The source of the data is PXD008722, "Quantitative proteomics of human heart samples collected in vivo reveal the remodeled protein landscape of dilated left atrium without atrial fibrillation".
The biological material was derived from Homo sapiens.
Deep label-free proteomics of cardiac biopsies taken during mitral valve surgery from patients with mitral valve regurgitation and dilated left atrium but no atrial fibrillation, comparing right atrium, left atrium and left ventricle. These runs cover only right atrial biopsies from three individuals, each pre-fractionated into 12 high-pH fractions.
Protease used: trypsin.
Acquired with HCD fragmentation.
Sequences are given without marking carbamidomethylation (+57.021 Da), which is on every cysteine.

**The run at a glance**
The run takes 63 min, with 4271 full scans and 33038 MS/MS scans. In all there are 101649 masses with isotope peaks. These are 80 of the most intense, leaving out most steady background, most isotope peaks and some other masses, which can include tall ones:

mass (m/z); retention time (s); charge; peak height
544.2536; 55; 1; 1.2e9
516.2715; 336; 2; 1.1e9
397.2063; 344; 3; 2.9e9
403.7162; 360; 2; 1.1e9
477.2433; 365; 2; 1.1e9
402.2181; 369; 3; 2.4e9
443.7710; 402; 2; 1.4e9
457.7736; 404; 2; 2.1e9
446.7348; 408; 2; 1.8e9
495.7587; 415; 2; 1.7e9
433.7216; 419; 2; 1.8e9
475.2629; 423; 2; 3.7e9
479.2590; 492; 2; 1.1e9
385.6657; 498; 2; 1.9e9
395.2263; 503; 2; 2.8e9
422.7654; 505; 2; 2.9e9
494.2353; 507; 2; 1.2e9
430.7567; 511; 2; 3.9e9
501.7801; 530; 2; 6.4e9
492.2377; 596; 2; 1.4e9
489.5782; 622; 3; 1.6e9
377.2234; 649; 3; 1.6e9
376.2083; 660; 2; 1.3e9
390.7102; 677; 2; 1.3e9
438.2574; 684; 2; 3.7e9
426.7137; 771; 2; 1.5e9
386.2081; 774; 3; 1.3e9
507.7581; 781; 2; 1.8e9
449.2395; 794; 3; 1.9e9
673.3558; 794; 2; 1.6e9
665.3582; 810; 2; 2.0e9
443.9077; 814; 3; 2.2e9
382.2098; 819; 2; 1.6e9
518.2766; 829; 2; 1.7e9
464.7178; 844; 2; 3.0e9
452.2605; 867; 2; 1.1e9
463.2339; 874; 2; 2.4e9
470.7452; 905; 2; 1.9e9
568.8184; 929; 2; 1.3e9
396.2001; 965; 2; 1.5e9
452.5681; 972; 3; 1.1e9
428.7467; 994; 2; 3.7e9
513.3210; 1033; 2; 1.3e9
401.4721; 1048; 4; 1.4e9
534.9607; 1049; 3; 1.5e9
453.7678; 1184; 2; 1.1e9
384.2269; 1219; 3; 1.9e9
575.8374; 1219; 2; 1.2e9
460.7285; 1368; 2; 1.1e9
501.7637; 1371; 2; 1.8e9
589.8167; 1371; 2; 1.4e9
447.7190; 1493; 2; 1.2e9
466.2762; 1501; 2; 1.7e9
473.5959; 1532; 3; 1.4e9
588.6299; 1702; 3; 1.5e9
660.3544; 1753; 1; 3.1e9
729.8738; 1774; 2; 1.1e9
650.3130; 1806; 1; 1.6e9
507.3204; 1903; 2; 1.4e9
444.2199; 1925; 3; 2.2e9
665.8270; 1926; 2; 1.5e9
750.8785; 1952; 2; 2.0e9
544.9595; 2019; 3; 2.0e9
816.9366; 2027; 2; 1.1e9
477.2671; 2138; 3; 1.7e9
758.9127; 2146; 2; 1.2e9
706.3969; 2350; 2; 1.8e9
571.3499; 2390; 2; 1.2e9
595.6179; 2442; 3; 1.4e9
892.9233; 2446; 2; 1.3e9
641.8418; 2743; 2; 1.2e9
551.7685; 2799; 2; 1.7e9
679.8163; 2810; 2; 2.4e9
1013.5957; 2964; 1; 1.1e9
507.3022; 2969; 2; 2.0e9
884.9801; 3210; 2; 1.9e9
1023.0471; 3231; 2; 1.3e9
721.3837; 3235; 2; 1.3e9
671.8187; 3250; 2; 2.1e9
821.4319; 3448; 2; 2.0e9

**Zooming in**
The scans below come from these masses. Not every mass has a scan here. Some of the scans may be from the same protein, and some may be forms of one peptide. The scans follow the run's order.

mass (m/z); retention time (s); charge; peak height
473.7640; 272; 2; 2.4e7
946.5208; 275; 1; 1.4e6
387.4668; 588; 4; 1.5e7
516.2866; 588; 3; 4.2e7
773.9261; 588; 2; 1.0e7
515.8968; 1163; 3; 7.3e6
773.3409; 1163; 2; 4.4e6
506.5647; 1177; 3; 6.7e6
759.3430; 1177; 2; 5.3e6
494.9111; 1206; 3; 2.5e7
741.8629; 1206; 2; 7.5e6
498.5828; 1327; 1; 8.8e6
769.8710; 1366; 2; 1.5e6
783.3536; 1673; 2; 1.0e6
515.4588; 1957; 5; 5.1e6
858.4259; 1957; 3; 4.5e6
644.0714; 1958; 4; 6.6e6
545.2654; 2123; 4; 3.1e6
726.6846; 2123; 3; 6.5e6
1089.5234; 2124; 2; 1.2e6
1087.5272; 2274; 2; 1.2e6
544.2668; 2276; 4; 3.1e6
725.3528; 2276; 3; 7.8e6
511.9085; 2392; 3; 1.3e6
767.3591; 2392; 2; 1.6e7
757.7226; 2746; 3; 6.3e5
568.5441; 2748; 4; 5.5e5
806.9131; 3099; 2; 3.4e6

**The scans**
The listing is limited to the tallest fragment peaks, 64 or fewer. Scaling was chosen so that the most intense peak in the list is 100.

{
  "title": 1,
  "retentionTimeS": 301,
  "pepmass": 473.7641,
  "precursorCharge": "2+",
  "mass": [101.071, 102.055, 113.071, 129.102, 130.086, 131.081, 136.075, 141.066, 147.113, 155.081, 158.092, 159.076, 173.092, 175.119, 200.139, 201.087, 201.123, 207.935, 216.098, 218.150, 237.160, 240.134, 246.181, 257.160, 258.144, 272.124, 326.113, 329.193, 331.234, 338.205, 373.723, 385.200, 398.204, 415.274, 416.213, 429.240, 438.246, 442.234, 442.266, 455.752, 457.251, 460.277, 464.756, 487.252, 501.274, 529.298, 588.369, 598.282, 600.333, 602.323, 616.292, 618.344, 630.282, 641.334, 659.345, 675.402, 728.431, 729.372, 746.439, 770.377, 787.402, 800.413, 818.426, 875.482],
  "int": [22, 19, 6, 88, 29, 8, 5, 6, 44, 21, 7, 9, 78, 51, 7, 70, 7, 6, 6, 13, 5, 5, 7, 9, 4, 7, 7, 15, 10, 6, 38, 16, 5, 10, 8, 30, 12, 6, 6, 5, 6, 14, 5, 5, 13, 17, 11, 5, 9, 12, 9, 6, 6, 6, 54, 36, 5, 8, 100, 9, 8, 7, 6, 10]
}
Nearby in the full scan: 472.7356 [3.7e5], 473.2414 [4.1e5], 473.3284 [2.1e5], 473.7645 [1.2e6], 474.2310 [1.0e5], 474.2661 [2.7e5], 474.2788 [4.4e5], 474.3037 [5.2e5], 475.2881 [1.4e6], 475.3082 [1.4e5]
Best match: AEASKEIAK
How sure: 0.99
Other possibilities: none
Protein: Titin (TTN, Q8WZ42)
Interpreted peaks: y1+ = 147.113 | y2+ = 218.150 | y3+ = 331.234 | y4+ = 460.277 | y5+ = 588.369 | y6+ = 675.402 | y6++ = 338.205 | y7+ = 746.439 | y7++ = 373.723 | y8+ = 875.482 | y8++ = 438.246 | b2+ = 201.087 | b3+ = 272.124 | b5+ = 487.252 | b6+ = 616.292 | b7+ = 729.372 | b8+ = 800.413 | y1-H2O+ = 129.102 | y1-NH3+ = 130.086 | y2-H2O+ = 200.139 | y2-NH3+ = 201.123 | y4-H2O+ = 442.266 | y7-H2O+ = 728.431 | y8-H2O++ = 429.240 | b6-H2O+ = 598.282 | a2+ = 173.092 | parent-H2O++ = 464.756 | int. AS-CO = 131.081 | int. AS-H2O = 141.066 | int. AS = 159.076 | int. KE-H2O = 240.134 | int. KE = 258.144 | int. EASK = 416.213 | imm. E = 102.055

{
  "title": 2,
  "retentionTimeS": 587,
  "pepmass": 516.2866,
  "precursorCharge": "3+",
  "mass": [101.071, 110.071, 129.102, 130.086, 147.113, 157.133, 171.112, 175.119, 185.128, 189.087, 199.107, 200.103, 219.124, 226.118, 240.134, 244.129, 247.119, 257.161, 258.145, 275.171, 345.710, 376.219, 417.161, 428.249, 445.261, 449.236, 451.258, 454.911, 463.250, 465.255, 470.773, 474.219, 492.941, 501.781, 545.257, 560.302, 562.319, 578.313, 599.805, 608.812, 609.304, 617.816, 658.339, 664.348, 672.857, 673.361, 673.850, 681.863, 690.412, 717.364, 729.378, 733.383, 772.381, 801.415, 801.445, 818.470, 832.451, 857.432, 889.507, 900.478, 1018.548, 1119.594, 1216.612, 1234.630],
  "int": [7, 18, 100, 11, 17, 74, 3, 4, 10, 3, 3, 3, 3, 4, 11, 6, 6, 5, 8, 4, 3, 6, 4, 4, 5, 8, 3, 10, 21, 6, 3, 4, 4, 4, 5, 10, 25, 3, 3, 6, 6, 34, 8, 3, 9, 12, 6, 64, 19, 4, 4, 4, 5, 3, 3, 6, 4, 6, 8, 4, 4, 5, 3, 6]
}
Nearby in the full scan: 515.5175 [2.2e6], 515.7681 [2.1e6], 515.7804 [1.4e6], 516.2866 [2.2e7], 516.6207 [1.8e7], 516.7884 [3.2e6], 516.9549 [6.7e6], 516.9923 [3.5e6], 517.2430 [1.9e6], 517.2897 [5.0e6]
Best match: AIKDTEAQKVSTQK
How sure: 0.99
Other possibilities: none
Protein: Titin (TTN, Q8WZ42)
Interpreted peaks: y1+ = 147.113 | y2+ = 275.171 | y3+ = 376.219 | y4+ = 463.250 | y5+ = 562.319 | y6+ = 690.412 | y6++ = 345.710 | y7+ = 818.470 | y8+ = 889.507 | y8++ = 445.261 | y9+ = 1018.548 | y10+ = 1119.594 | y10++ = 560.302 | y11+ = 1234.630 | y11++ = 617.816 | y12++ = 681.863 | y12+++ = 454.911 | b2+ = 185.128 | b4+ = 428.249 | b6+ = 658.339 | b7+ = 729.378 | b8+ = 857.432 | y1-H2O+ = 129.102 | y1-NH3+ = 130.086 | y2-H2O+ = 257.161 | y2-NH3+ = 258.145 | y7-NH3+ = 801.445 | y11-H2O+ = 1216.612 | y11-H2O++ = 608.812 | y11-NH3++ = 609.304 | y12-H2O++ = 672.857 | a2+ = 157.133 | int. ST = 189.087 | int. AQ = 200.103 | int. KD = 244.129 | int. DTEA = 417.161 | int. KDTE = 474.219 | imm. Q = 101.071 | y12-H2O++ iso1 = 673.361

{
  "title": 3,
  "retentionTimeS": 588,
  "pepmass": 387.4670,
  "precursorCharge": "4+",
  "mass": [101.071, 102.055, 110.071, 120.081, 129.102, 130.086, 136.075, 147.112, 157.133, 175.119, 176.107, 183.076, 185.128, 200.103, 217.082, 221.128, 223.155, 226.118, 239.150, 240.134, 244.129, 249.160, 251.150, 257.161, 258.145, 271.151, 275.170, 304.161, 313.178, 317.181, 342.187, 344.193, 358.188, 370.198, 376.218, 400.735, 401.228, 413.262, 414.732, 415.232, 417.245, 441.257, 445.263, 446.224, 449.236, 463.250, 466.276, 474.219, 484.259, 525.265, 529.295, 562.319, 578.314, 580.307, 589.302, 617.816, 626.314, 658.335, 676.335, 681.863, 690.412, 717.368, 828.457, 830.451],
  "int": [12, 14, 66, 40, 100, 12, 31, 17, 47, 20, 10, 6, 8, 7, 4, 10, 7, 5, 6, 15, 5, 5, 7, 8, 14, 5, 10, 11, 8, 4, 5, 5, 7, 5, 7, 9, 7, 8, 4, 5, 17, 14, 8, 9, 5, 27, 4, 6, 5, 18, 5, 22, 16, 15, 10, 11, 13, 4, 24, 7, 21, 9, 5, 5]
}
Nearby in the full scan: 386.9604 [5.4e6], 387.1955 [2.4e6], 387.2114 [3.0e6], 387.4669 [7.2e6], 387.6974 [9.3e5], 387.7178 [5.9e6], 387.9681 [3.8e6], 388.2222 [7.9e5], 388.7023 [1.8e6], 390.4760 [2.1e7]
The same neutral mass as scan 2, at another charge and at about the same time. Shared peaks include scan 2's y2+, y3+, y4+, y5+, y6+, y8++, y11++ and y12++.
Best match: AIKDTEAQKVSTQK
How sure: 0.99
Other possibilities: none
Protein: Titin (TTN, Q8WZ42)
Interpreted peaks: y1+ = 147.112 | y2+ = 275.170 | y3+ = 376.218 | y4+ = 463.250 | y5+ = 562.319 | y6+ = 690.412 | y8++ = 445.263 | y11++ = 617.816 | y12++ = 681.863 | b2+ = 185.128 | b5+ = 529.295 | b6+ = 658.335 | y1-H2O+ = 129.102 | y1-NH3+ = 130.086 | y2-H2O+ = 257.161 | y2-NH3+ = 258.145 | y4-NH3+ = 446.224 | y7-H2O++ = 400.735 | y7-NH3++ = 401.228 | b9-H2O++ = 484.259 | a2+ = 157.133 | int. KDTE = 474.219 | imm. Q = 101.071 | imm. E = 102.055

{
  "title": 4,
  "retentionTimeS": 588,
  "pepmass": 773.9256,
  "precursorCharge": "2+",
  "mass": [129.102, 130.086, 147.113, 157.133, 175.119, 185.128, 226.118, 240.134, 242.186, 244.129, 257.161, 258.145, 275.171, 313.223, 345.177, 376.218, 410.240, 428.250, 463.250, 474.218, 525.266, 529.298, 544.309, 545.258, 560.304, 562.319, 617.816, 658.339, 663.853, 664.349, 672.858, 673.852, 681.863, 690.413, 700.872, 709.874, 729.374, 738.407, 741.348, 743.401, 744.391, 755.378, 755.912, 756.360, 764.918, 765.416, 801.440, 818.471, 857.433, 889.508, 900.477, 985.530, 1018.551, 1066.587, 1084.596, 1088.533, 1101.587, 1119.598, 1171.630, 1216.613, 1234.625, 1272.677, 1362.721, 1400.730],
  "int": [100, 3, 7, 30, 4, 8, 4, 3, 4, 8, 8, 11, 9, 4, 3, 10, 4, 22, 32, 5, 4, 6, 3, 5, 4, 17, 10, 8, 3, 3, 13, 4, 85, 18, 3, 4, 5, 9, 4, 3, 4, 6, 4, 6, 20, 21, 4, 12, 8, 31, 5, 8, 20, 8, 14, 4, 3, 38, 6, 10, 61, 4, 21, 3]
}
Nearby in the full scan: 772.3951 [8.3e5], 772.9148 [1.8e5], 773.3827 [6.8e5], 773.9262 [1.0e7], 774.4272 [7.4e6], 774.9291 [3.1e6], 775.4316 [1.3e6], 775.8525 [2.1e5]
Same neutral mass as scan 2, at another charge and at about the same time. The peaks in common include scan 2's y7+, y8+, y9+, y10+, y10++, y11+, y11++ and y12++.
Best match: AIKDTEAQKVSTQK
How sure: 0.99
Other possibilities: none
Protein: Titin (TTN, Q8WZ42)
Interpreted peaks: y1+ = 147.113 | y2+ = 275.171 | y3+ = 376.218 | y4+ = 463.250 | y5+ = 562.319 | y6+ = 690.413 | y7+ = 818.471 | y8+ = 889.508 | y9+ = 1018.551 | y10+ = 1119.598 | y10++ = 560.304 | y11+ = 1234.625 | y11++ = 617.816 | y12+ = 1362.721 | y12++ = 681.863 | y13++ = 738.407 | b2+ = 185.128 | b3+ = 313.223 | b4+ = 428.250 | b5+ = 529.298 | b6+ = 658.339 | b7+ = 729.374 | b8+ = 857.433 | b9+ = 985.530 | b10+ = 1084.596 | b11+ = 1171.630 | b12+ = 1272.677 | b13+ = 1400.730 | b13++ = 700.872 | y1-H2O+ = 129.102 | y1-NH3+ = 130.086 | y2-H2O+ = 257.161 | y2-NH3+ = 258.145 | y5-H2O+ = 544.309 | y7-NH3+ = 801.440 | y10-H2O+ = 1101.587 | y11-H2O+ = 1216.613 | y12-H2O++ = 672.858 | b4-H2O+ = 410.240 | b10-H2O+ = 1066.587 | a2+ = 157.133 | parent-H2O++ = 764.918 | parent-NH3++ = 765.416 | int. IK = 242.186 | int. KD = 244.129 | int. KDT = 345.177 | int. KDTE = 474.218

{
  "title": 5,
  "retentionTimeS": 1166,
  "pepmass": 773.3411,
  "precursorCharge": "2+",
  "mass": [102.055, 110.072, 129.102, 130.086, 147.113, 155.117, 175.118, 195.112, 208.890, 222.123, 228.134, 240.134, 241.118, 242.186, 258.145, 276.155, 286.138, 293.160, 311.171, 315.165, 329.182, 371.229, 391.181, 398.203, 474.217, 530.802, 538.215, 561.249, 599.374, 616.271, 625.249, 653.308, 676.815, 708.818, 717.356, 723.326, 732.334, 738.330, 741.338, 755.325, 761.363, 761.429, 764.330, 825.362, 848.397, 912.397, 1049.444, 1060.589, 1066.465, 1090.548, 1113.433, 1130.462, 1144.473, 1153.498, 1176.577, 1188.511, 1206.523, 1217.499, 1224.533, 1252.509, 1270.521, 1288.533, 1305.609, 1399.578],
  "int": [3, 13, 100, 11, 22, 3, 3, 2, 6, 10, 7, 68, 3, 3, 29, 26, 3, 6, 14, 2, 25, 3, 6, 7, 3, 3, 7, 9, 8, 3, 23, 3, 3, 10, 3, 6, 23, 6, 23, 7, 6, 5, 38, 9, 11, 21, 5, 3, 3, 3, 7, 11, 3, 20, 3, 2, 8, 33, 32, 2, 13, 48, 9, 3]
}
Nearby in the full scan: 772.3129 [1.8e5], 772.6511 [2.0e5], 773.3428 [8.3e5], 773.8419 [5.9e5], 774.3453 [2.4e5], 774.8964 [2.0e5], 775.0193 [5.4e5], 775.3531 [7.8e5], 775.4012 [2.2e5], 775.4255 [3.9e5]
Best match: EKASW[+31.9898]SSLSM[+15.9949]DEK
How sure: 0.90
Other possibilities: none
Protein: Cytochrome c oxidase subunit 4 isoform 1, mitochondrial (COX4I1, P13073)
Interpreted peaks: y1+ = 147.113 | y2+ = 276.155 | y3+ = 391.181 | y4+ = 538.215 | y5+ = 625.249 | y6+ = 738.330 | y7+ = 825.362 | y8+ = 912.397 | y9+ = 1130.462 | y10+ = 1217.499 | y11+ = 1288.533 | y12++ = 708.818 | b2+ = 258.145 | b3+ = 329.182 | b11+ = 1270.521 | b12+ = 1399.578 | y1-H2O+ = 129.102 | y1-NH3+ = 130.086 | y4-CH4SO+ = 474.217 | y5-CH4SO+ = 561.249 | y7-CH4SO+ = 761.363 | y8-CH4SO+ = 848.397 | y9-CH4SO+ = 1066.465 | y9-NH3+ = 1113.433 | y10-CH4SO+ = 1153.498 | y11-CH4SO+ = 1224.533 | y12-CH4SO++ = 676.815 | b2-H2O+ = 240.134 | b2-NH3+ = 241.118 | b3-H2O+ = 311.171 | b4-H2O+ = 398.203 | b5-H2O+ = 616.271 | b11-CH4SO+ = 1206.523 | b11-H2O+ = 1252.509 | a1+ = 102.055 | parent-CH4SO++ = 741.338 | parent-H2O++ = 764.330

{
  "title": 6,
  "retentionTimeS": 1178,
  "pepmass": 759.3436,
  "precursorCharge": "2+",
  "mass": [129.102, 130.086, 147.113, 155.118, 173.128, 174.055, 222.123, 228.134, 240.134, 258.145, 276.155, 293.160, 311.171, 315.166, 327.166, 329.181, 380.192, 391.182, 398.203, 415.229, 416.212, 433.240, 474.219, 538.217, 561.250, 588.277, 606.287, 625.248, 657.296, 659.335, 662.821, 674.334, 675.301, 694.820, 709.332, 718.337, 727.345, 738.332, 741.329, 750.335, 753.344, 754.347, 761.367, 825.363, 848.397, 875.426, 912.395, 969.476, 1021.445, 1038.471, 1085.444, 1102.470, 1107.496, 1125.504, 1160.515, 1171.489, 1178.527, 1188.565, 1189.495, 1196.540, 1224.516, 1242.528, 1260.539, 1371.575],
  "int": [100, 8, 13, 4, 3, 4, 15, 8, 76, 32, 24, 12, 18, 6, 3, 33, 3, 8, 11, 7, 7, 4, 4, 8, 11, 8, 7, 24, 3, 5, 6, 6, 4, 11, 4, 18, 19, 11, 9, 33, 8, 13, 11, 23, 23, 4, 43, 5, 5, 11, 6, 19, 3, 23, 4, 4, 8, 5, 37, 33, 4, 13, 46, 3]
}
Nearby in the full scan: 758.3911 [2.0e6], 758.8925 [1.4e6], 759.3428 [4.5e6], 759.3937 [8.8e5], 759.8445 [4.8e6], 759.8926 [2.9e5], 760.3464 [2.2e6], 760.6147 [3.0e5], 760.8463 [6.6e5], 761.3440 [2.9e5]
Against scan 5, the neutral mass is about 27.99 Da lighter. Recurring here: scan 5's y1+, y2+, y3+, y4+, y5+, y6+, y7+ and y8+. Shifted by that mass: scan 5's b11+ to 1242.528, b12+ to 1371.575, y9+ to 1102.470, y10+ to 1189.495, y11+ to 1260.539.
Best match: EKASW[+3.9949]SSLSM[+15.9949]DEK
How sure: 0.90
Other possibilities: none
Protein: Cytochrome c oxidase subunit 4 isoform 1, mitochondrial (COX4I1, P13073)
Interpreted peaks: y1+ = 147.113 | y2+ = 276.155 | y3+ = 391.182 | y4+ = 538.217 | y5+ = 625.248 | y6+ = 738.332 | y7+ = 825.363 | y8+ = 912.395 | y9+ = 1102.470 | y10+ = 1189.495 | y11+ = 1260.539 | y12++ = 694.820 | b2+ = 258.145 | b3+ = 329.181 | b4+ = 416.212 | b5+ = 606.287 | b11+ = 1242.528 | b12+ = 1371.575 | y1-H2O+ = 129.102 | y1-NH3+ = 130.086 | y4-CH4SO+ = 474.219 | y5-CH4SO+ = 561.250 | y6-CH4SO+ = 674.334 | y7-CH4SO+ = 761.367 | y8-CH4SO+ = 848.397 | y9-CH4SO+ = 1038.471 | y9-NH3+ = 1085.444 | y10-CH4SO+ = 1125.504 | y10-H2O+ = 1171.489 | y11-CH4SO+ = 1196.540 | y12-CH4SO++ = 662.821 | b2-H2O+ = 240.134 | b3-H2O+ = 311.171 | b4-H2O+ = 398.203 | b5-H2O+ = 588.277 | b6-H2O+ = 675.301 | b8-H2O+ = 875.426 | b11-CH4SO+ = 1178.527 | b11-H2O+ = 1224.516 | parent-CH4SO++ = 727.345 | parent-H2O++ = 750.335

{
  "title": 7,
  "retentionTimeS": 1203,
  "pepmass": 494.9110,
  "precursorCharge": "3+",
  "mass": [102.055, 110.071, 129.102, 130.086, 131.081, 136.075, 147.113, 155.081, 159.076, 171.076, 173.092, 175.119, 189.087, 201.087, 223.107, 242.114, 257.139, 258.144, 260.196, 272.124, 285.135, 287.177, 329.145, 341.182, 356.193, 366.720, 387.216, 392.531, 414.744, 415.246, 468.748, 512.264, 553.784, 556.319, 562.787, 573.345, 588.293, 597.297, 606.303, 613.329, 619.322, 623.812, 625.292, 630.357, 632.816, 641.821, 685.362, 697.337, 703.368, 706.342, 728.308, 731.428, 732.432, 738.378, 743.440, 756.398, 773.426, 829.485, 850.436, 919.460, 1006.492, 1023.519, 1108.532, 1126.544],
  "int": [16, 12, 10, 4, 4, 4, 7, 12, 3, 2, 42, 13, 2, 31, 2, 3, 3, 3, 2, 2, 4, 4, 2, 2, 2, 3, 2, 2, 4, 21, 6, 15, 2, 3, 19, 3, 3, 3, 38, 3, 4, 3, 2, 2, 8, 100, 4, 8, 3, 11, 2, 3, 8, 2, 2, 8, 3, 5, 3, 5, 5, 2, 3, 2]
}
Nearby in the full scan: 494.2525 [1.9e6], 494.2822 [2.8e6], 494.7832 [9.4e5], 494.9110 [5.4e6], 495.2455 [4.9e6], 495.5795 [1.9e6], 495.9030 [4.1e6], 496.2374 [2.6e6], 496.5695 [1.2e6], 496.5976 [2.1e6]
Best match: AEASTSYAELRER
How sure: 0.99
Other possibilities: none
Protein: Titin (TTN, Q8WZ42)
Interpreted peaks: y1+ = 175.119 | y4+ = 573.345 | y4++ = 287.177 | y6+ = 773.426 | y6++ = 387.216 | y7++ = 468.748 | y8+ = 1023.519 | y8++ = 512.264 | y9++ = 562.787 | y10++ = 606.303 | y11++ = 641.821 | y12++ = 706.342 | b2+ = 201.087 | b3+ = 272.124 | y4-NH3+ = 556.319 | y5-NH3+ = 685.362 | y6-NH3+ = 756.398 | y7-NH3+ = 919.460 | y8-NH3+ = 1006.492 | y9-H2O++ = 553.784 | y10-H2O++ = 597.297 | y11-H2O++ = 632.816 | y12-H2O++ = 697.337 | a2+ = 173.092 | int. AS-CO = 131.081 | int. AS = 159.076 | int. ST-H2O = 171.076 | int. ST = 189.087 | imm. E = 102.055 | imm. Y = 136.075

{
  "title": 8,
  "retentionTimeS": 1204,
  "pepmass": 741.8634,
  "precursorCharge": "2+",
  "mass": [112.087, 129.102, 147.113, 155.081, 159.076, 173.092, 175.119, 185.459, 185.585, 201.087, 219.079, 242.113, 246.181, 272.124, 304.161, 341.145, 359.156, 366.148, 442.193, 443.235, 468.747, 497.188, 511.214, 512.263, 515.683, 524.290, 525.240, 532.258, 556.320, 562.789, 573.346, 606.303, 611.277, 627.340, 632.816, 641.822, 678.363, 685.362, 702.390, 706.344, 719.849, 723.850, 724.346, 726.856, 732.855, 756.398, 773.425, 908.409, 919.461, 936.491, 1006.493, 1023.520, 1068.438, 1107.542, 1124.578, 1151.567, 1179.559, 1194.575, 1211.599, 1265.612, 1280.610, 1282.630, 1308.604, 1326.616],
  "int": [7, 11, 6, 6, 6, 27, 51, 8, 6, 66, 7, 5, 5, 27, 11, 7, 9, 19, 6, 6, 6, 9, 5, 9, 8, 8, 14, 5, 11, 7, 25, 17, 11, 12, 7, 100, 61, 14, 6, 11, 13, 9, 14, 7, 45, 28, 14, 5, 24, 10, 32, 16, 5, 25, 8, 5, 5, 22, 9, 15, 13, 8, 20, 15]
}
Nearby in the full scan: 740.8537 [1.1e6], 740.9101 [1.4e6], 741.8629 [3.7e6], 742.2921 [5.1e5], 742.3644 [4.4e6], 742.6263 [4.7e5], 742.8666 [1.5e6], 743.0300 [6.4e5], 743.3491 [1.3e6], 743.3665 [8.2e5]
The same neutral mass as scan 7, at another charge and at about the same time. Shared peaks include scan 7's y6+, y7++, y8+, y8++, y9++, y10++, y11++ and y12++.
Best match: AEASTSYAELRER
How sure: 0.99
Other possibilities: none
Protein: Titin (TTN, Q8WZ42)
Interpreted peaks: y1+ = 175.119 | y2+ = 304.161 | y4+ = 573.346 | y5+ = 702.390 | y6+ = 773.425 | y7+ = 936.491 | y7++ = 468.747 | y8+ = 1023.520 | y8++ = 512.263 | y9+ = 1124.578 | y9++ = 562.789 | y10+ = 1211.599 | y10++ = 606.303 | y11+ = 1282.630 | y11++ = 641.822 | y12++ = 706.344 | b2+ = 201.087 | b3+ = 272.124 | b4+ = 359.156 | b11+ = 1179.559 | b12+ = 1308.604 | y3-NH3+ = 443.235 | y4-NH3+ = 556.320 | y5-NH3+ = 685.362 | y6-NH3+ = 756.398 | y7-NH3+ = 919.461 | y8-NH3+ = 1006.493 | y9-NH3+ = 1107.542 | y10-NH3+ = 1194.575 | y11-NH3+ = 1265.612 | y11-H2O++ = 632.816 | b4-H2O+ = 341.145 | b5-H2O+ = 442.193 | a2+ = 173.092 | a11+ = 1151.567 | a12+ = 1280.610 | parent-H2O++ = 732.855 | int. AS = 159.076 | imm. R-NH3 = 112.087

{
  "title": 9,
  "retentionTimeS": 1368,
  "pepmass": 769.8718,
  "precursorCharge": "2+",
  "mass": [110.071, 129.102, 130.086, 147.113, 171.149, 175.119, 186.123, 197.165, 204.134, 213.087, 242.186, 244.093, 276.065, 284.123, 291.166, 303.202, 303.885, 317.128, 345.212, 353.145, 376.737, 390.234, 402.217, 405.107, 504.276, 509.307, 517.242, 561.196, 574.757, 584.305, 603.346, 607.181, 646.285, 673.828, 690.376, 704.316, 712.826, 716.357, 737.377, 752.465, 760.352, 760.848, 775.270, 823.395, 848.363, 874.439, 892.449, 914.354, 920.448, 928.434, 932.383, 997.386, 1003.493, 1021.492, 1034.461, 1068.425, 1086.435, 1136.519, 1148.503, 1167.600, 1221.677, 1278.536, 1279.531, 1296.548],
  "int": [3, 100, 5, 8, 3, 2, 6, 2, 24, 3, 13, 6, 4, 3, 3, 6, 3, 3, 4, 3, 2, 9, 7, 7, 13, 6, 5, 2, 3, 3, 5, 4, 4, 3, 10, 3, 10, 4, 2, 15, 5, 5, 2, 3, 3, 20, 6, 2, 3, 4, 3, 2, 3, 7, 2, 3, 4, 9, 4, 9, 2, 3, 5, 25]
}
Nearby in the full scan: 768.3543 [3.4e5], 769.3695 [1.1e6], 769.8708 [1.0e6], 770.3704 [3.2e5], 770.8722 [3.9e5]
Best match: unassigned

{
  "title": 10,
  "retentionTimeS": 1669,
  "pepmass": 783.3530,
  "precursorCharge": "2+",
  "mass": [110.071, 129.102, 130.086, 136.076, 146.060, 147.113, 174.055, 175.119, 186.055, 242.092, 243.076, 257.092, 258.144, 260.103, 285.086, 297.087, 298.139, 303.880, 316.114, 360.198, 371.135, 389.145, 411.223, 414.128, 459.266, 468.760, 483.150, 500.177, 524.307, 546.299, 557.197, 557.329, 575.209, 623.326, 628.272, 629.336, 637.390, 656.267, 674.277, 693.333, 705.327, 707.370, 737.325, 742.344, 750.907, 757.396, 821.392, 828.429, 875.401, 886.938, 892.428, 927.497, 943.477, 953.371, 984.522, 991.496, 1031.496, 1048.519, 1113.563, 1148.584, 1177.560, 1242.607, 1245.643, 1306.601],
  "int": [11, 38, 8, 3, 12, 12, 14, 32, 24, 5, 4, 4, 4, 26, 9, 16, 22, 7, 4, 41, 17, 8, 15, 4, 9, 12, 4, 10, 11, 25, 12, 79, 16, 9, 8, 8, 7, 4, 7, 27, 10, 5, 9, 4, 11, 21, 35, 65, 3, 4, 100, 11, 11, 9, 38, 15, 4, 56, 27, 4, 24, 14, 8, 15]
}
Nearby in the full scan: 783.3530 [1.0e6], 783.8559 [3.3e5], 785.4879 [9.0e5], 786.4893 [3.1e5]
Best match: GW[+15.9949]EEGVAQM[+15.9949]SVGQR
How sure: 0.75
Other possibilities: none
Protein: Peptidyl-prolyl cis-trans isomerase FKBP1A (FKBP1A, P62942), if the peptide is right
Interpreted peaks: y1+ = 175.119 | y3+ = 360.198 | y4+ = 459.266 | y5+ = 546.299 | y6+ = 693.333 | y7+ = 821.392 | y8+ = 892.428 | y9+ = 991.496 | y10+ = 1048.519 | y11+ = 1177.560 | y12+ = 1306.601 | b2+ = 260.103 | b3+ = 389.145 | b5+ = 575.209 | b6+ = 674.277 | y6-CH4SO+ = 629.336 | y7-CH4SO+ = 757.396 | y8-CH4SO+ = 828.429 | y8-NH3+ = 875.401 | y9-CH4SO+ = 927.497 | y10-CH4SO+ = 984.522 | y10-NH3+ = 1031.496 | y11-CH4SO+ = 1113.563 | y12-CH4SO+ = 1242.607 | b2-H2O+ = 242.092 | b3-H2O+ = 371.135 | b4-H2O+ = 500.177 | b5-H2O+ = 557.197 | b6-H2O+ = 656.267 | int. EEG = 316.114

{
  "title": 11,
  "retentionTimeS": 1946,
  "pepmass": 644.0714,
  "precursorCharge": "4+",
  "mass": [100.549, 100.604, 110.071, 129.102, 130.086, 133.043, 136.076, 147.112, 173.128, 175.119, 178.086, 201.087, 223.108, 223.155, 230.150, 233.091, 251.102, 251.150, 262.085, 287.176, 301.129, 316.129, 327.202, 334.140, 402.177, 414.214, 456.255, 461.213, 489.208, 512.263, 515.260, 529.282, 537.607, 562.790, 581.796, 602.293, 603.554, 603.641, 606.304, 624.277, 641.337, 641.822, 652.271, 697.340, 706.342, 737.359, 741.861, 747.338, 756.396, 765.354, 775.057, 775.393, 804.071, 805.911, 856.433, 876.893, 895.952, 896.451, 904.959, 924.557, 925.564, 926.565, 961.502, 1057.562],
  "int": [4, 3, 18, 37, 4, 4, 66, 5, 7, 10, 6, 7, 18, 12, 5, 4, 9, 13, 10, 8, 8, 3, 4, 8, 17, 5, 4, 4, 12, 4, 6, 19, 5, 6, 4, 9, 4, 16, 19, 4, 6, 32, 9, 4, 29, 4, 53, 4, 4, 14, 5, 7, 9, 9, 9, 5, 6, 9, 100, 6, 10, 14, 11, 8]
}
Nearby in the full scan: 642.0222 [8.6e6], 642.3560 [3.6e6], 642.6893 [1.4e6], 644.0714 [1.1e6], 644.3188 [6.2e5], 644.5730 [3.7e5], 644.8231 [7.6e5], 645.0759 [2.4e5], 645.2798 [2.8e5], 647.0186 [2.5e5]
Against scan 8, this peptide measures about 1090.54 Da heavier. The peaks in common include that scan's y1+, y8++, y9++, y10++, y11++ and y12++.
Best match: YSTYHIPTKAEASTSYAELRER
How sure: 0.99
Other possibilities: none
Protein: Titin (TTN, Q8WZ42)
Interpreted peaks: y1+ = 175.119 | y4++ = 287.176 | y8++ = 512.263 | y9++ = 562.790 | y10++ = 606.304 | y11++ = 641.822 | y12++ = 706.342 | y13++ = 741.861 | y14++ = 805.911 | y14+++ = 537.607 | y15++ = 856.433 | y16++ = 904.959 | y16+++ = 603.641 | y17++ = 961.502 | y17+++ = 641.337 | y20+++ = 775.057 | y21+++ = 804.071 | b2+ = 251.102 | b5+ = 652.271 | b6+ = 765.354 | b10++ = 581.796 | y6-NH3+ = 756.396 | y12-H2O++ = 697.340 | y16-H2O++ = 895.952 | y16-NH3++ = 896.451 | b2-H2O+ = 233.091 | b3-H2O+ = 334.140 | b6-H2O+ = 747.338 | a2+ = 223.108 | a5+ = 624.277 | a6+ = 737.359 | int. AE = 201.087 | int. HI-CO = 223.155 | int. TK = 230.150 | int. HI = 251.150 | int. YH = 301.129 | int. PTK = 327.202 | int. TYH = 402.177 | int. YHI = 414.214 | int. STYH = 489.208 | int. TYHI = 515.260 | imm. H = 110.071 | imm. Y = 136.076 | y20+++ iso1 = 775.393

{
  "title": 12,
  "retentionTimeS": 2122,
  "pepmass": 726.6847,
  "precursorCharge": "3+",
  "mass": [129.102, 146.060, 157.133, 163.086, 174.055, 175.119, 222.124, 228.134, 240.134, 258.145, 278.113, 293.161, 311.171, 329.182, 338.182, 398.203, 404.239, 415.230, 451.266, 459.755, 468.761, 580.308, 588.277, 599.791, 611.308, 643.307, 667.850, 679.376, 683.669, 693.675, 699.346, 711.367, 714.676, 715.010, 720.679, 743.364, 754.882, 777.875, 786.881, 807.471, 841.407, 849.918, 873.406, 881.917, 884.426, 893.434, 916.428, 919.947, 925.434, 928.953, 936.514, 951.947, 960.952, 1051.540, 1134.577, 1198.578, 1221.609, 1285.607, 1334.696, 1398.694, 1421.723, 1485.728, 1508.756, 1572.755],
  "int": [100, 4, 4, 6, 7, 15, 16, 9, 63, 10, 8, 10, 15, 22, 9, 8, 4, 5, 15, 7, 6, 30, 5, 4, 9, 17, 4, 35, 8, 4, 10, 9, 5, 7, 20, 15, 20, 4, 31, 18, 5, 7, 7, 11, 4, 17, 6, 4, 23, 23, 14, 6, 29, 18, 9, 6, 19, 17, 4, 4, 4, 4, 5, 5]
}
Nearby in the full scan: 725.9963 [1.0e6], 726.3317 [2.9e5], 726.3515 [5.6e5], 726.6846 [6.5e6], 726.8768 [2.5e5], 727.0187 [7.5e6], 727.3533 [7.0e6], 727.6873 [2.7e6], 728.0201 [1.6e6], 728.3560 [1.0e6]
Against scan 6, the neutral mass is about 660.36 Da heavier. Shared peaks include that scan's b2+ and b3+. Shifted by that mass: scan 6's y1+ to 807.471 (y6+ here), y2+ to 936.514 (y7+ here), y3+ to 1051.540 (y8+ here), y4+ to 1198.578 (y9+ here), y5+ to 1285.607 (y10+ here).
Best match: EKASW[+3.9949]SSLSM[+15.9949]DEKVELYR
How sure: 0.90
Other possibilities: none
Protein: Cytochrome c oxidase subunit 4 isoform 1, mitochondrial (COX4I1, P13073)
Interpreted peaks: y1+ = 175.119 | y2+ = 338.182 | y3+ = 451.266 | y4+ = 580.308 | y5+ = 679.376 | y6+ = 807.471 | y6++ = 404.239 | y7+ = 936.514 | y7++ = 468.761 | y8+ = 1051.540 | y9+ = 1198.578 | y9++ = 599.791 | y10+ = 1285.607 | y10++ = 643.307 | y11+ = 1398.694 | y12+ = 1485.728 | y12++ = 743.364 | y13+ = 1572.755 | y13++ = 786.881 | y14++ = 881.917 | y15++ = 925.434 | y16++ = 960.952 | y17+++ = 683.669 | b2+ = 258.145 | b3+ = 329.182 | b8+ = 893.434 | y7-H2O++ = 459.755 | y9-CH4SO+ = 1134.577 | y10-CH4SO+ = 1221.609 | y10-CH4SO++ = 611.308 | y11-CH4SO+ = 1334.696 | y12-CH4SO+ = 1421.723 | y12-CH4SO++ = 711.367 | y13-CH4SO+ = 1508.756 | y13-CH4SO++ = 754.882 | y13-H2O++ = 777.875 | y14-CH4SO++ = 849.918 | y14-NH3++ = 873.406 | y15-H2O++ = 916.428 | y16-CH4SO++ = 928.953 | y16-H2O++ = 951.947 | b2-H2O+ = 240.134 | b3-H2O+ = 311.171 | b4-H2O+ = 398.203 | b5-H2O+ = 588.277 | parent-H2O+++ = 720.679 | int. SW[+3.9949] = 278.113

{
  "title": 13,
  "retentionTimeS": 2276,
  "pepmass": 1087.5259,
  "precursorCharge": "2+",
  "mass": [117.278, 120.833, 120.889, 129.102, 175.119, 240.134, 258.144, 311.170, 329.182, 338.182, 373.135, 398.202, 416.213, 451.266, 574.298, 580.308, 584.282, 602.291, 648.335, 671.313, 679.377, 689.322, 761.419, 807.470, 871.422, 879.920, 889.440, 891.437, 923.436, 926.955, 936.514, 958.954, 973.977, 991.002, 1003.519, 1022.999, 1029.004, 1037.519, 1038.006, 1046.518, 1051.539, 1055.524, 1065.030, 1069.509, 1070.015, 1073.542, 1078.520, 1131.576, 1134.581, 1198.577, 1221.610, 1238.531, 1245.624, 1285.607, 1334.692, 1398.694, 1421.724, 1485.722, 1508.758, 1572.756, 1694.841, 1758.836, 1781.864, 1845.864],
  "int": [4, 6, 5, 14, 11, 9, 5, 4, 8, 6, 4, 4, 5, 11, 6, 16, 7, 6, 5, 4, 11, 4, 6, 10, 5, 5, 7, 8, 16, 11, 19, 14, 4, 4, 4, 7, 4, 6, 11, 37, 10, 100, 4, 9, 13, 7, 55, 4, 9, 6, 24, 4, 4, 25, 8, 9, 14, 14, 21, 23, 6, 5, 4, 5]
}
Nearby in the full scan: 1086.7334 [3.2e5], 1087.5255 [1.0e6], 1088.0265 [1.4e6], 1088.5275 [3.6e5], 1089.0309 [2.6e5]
Compared with scan 12, the neutral mass is about 4.00 Da lighter. The peaks in common include that scan's y6+, y7+, y8+, y9+, y10+, y11+, y12+ and y13+. Shifted by that mass, divided by the ion's charge: that scan's b8+ to 889.440, y14++ to 879.920, y15++ to 923.436, y16++ to 958.954.
Best match: EKASWSSLSM[+15.9949]DEKVELYR
How sure: 0.99
Other possibilities: none
Protein: Cytochrome c oxidase subunit 4 isoform 1, mitochondrial (COX4I1, P13073)
Interpreted peaks: y1+ = 175.119 | y2+ = 338.182 | y3+ = 451.266 | y4+ = 580.308 | y5+ = 679.377 | y6+ = 807.470 | y7+ = 936.514 | y8+ = 1051.539 | y9+ = 1198.577 | y10+ = 1285.607 | y11+ = 1398.694 | y12+ = 1485.722 | y13+ = 1572.756 | y14+ = 1758.836 | y14++ = 879.920 | y15+ = 1845.864 | y15++ = 923.436 | y16++ = 958.954 | y17++ = 1022.999 | b2+ = 258.144 | b3+ = 329.182 | b4+ = 416.213 | b5+ = 602.291 | b6+ = 689.322 | b8+ = 889.440 | b11+ = 1238.531 | y9-CH4SO+ = 1134.581 | y10-CH4SO+ = 1221.610 | y11-CH4SO+ = 1334.692 | y12-CH4SO+ = 1421.724 | y13-CH4SO+ = 1508.758 | y14-CH4SO+ = 1694.841 | y15-CH4SO+ = 1781.864 | y15-CH4SO++ = 891.437 | y16-CH4SO++ = 926.955 | y17-CH4SO++ = 991.002 | b2-H2O+ = 240.134 | b3-H2O+ = 311.170 | b4-H2O+ = 398.202 | b5-H2O+ = 584.282 | b6-H2O+ = 671.313 | b8-H2O+ = 871.422 | a5+ = 574.298 | parent-CH4SO++ = 1055.524 | parent-H2O++ = 1078.520

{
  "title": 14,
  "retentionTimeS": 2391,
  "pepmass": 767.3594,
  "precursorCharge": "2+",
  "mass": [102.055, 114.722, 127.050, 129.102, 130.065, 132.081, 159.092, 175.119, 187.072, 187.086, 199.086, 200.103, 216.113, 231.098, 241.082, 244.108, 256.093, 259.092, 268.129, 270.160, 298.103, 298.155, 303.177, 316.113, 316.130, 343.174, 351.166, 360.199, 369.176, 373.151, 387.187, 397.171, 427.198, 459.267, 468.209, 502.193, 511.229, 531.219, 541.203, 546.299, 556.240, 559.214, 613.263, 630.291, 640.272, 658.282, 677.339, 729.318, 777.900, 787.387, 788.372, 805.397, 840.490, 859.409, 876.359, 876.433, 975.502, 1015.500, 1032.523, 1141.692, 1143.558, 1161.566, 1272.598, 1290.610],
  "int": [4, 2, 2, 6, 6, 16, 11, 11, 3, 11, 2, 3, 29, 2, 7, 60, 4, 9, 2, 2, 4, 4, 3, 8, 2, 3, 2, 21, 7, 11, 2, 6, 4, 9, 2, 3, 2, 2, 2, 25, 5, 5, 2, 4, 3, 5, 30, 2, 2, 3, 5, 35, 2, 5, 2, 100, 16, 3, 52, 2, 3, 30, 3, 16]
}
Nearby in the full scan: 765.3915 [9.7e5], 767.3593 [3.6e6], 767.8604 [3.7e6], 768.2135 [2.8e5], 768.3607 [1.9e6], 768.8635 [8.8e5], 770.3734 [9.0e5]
Best match: GWEEGVAQMSVGQR
How sure: 0.99
Other possibilities: none
Protein: Peptidyl-prolyl cis-trans isomerase FKBP1A (FKBP1A, P62942)
Interpreted peaks: y1+ = 175.119 | y2+ = 303.177 | y3+ = 360.199 | y4+ = 459.267 | y5+ = 546.299 | y6+ = 677.339 | y7+ = 805.397 | y8+ = 876.433 | y9+ = 975.502 | y10+ = 1032.523 | y11+ = 1161.566 | y12+ = 1290.610 | b2+ = 244.108 | b3+ = 373.151 | b4+ = 502.193 | b5+ = 559.214 | b6+ = 658.282 | b7+ = 729.318 | y3-NH3+ = 343.174 | y7-H2O+ = 787.387 | y7-NH3+ = 788.372 | y8-NH3+ = 859.409 | y10-NH3+ = 1015.500 | y11-H2O+ = 1143.558 | y12-H2O+ = 1272.598 | b5-H2O+ = 541.203 | b6-H2O+ = 640.272 | a2+ = 216.113 | a5+ = 531.219 | a6+ = 630.291 | int. EG = 187.072 | int. AQ = 200.103 | int. EE-CO = 231.098 | int. EE-H2O = 241.082 | int. EE = 259.092 | int. EEG-H2O = 298.103 | int. EEG = 316.113 | int. WE = 316.130 | imm. E = 102.055 | imm. W = 159.092

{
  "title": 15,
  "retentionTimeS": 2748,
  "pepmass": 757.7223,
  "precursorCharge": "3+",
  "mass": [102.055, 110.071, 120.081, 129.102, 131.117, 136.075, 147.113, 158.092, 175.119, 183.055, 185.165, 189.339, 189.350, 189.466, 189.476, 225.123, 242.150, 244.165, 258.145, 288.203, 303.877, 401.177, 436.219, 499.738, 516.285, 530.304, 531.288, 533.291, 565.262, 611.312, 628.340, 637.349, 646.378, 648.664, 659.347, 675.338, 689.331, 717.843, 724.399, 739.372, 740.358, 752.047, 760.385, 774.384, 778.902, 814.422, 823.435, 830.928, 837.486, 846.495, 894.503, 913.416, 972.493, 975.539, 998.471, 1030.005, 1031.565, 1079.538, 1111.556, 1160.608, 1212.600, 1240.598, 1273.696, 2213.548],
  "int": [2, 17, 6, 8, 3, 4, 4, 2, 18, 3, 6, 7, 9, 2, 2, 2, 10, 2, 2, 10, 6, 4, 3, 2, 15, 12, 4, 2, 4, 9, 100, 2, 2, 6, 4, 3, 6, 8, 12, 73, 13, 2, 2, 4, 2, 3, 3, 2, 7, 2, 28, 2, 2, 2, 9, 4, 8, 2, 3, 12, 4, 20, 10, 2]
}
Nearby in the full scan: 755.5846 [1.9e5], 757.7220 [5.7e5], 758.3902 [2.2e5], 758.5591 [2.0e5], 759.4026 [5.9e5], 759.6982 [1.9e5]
Best match: IVDCRAPGELEHGLITFSTR
How sure: 0.99
Other possibilities: none
Protein: Mannan-binding lectin serine protease 1 (MASP1, P48740)
Interpreted peaks: y1+ = 175.119 | y5+ = 611.312 | y6+ = 724.399 | y7+ = 837.486 | y8+ = 894.503 | y9+ = 1031.565 | y9++ = 516.285 | y10+ = 1160.608 | y11+ = 1273.696 | y11++ = 637.349 | y14++ = 778.902 | y15++ = 814.422 | y17++ = 972.493 | y17+++ = 648.664 | y18++ = 1030.005 | y19++ = 1079.538 | b9+ = 998.471 | b9++ = 499.738 | b10+ = 1111.556 | b11+ = 1240.598 | b12++ = 689.331 | b13++ = 717.843 | b14++ = 774.384 | b15++ = 830.928 | y1-NH3+ = 158.092 | y11-H2O++ = 628.340 | a2+ = 185.165 | a11+ = 1212.600 | parent-NH3+++ = 752.047 | imm. E = 102.055 | imm. H = 110.071 | imm. F = 120.081

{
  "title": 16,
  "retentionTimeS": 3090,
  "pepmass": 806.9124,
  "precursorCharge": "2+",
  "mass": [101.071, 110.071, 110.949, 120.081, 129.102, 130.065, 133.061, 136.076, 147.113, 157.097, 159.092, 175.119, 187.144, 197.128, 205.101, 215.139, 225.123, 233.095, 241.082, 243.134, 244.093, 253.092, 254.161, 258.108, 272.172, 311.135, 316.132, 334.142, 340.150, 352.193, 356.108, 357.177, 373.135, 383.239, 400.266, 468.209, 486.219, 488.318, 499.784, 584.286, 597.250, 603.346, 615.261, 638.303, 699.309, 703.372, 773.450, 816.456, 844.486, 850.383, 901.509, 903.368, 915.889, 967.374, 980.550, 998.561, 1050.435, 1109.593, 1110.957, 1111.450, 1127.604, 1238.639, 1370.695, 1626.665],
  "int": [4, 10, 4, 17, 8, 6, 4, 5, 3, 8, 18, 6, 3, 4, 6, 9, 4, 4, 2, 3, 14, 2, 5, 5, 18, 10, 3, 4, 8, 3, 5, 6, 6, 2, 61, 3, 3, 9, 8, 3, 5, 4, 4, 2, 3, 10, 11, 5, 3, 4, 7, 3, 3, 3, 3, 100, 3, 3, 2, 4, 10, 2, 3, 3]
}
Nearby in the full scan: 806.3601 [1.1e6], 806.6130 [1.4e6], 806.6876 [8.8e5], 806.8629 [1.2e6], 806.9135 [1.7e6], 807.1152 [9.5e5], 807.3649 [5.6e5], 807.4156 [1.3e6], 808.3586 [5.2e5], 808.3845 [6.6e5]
Best match: ELDQEPGAGLDSLIR
How sure: 0.99
Other possibilities: none
Protein: Integrin beta-1-binding protein 2 (ITGB1BP2, Q9UKP3)
Interpreted peaks: y1+ = 175.119 | y4+ = 488.318 | y5+ = 603.346 | y7+ = 773.450 | y8+ = 844.486 | y9+ = 901.509 | y10+ = 998.561 | y10++ = 499.784 | y11+ = 1127.604 | y13+ = 1370.695 | b2+ = 243.134 | b4+ = 486.219 | b5+ = 615.261 | y10-H2O+ = 980.550 | y11-H2O+ = 1109.593 | y12-NH3+ = 1238.639 | b2-H2O+ = 225.123 | b3-H2O+ = 340.150 | b4-H2O+ = 468.209 | b5-H2O+ = 597.250 | a2+ = 215.139 | int. DQ = 244.093 | int. QE = 258.108 | int. LDQ = 357.177 | int. DQE = 373.135 | imm. Q = 101.071

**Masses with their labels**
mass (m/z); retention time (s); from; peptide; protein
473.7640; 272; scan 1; AEASKEIAK; TTN
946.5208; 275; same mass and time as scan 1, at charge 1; AEASKEIAK; TTN
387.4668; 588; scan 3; AIKDTEAQKVSTQK; TTN
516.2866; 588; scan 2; AIKDTEAQKVSTQK; TTN
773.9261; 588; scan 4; AIKDTEAQKVSTQK; TTN
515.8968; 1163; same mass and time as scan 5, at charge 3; EKASW[+31.9898]SSLSM[+15.9949]DEK; COX4I1
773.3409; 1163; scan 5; EKASW[+31.9898]SSLSM[+15.9949]DEK; COX4I1
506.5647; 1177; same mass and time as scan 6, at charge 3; EKASW[+3.9949]SSLSM[+15.9949]DEK; COX4I1
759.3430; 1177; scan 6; EKASW[+3.9949]SSLSM[+15.9949]DEK; COX4I1
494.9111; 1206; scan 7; AEASTSYAELRER; TTN
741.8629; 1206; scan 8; AEASTSYAELRER; TTN
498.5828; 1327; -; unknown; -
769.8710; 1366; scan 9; unknown; -
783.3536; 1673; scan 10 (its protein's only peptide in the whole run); GW[+15.9949]EEGVAQM[+15.9949]SVGQR (uncertain); FKBP1A, if the peptide is right (rests on one peptide)
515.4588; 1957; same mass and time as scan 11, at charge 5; YSTYHIPTKAEASTSYAELRER; TTN
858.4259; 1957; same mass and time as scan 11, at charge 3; YSTYHIPTKAEASTSYAELRER; TTN
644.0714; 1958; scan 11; YSTYHIPTKAEASTSYAELRER; TTN
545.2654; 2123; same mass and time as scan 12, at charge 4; EKASW[+3.9949]SSLSM[+15.9949]DEKVELYR; COX4I1
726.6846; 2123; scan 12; EKASW[+3.9949]SSLSM[+15.9949]DEKVELYR; COX4I1
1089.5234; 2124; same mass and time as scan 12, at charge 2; EKASW[+3.9949]SSLSM[+15.9949]DEKVELYR; COX4I1
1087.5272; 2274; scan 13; EKASWSSLSM[+15.9949]DEKVELYR; COX4I1
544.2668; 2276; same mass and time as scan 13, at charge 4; EKASWSSLSM[+15.9949]DEKVELYR; COX4I1
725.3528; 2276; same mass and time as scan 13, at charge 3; EKASWSSLSM[+15.9949]DEKVELYR; COX4I1
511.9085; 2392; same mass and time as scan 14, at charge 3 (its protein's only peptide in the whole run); GWEEGVAQMSVGQR; FKBP1A (rests on one peptide)
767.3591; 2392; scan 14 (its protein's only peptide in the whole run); GWEEGVAQMSVGQR; FKBP1A (rests on one peptide)
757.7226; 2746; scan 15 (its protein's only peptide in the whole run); IVDCRAPGELEHGLITFSTR; MASP1 (rests on one peptide)
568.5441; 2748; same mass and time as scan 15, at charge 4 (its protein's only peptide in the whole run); IVDCRAPGELEHGLITFSTR; MASP1 (rests on one peptide)
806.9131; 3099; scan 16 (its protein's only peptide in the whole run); ELDQEPGAGLDSLIR; ITGB1BP2 (rests on one peptide)

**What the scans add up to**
- Scans 1, 2, 3, 4, 7, 8 and 11: 4 peptides of Titin (TTN, Q8WZ42). These scans cover residues 33087-33108, 33653-33661 and 33870-33883 of its 34350 residues.
- Scans 5, 6, 12 and 13: 2 peptides of Cytochrome c oxidase subunit 4 isoform 1, mitochondrial (COX4I1, P13073). These scans cover residues 66-83 of its 169 residues.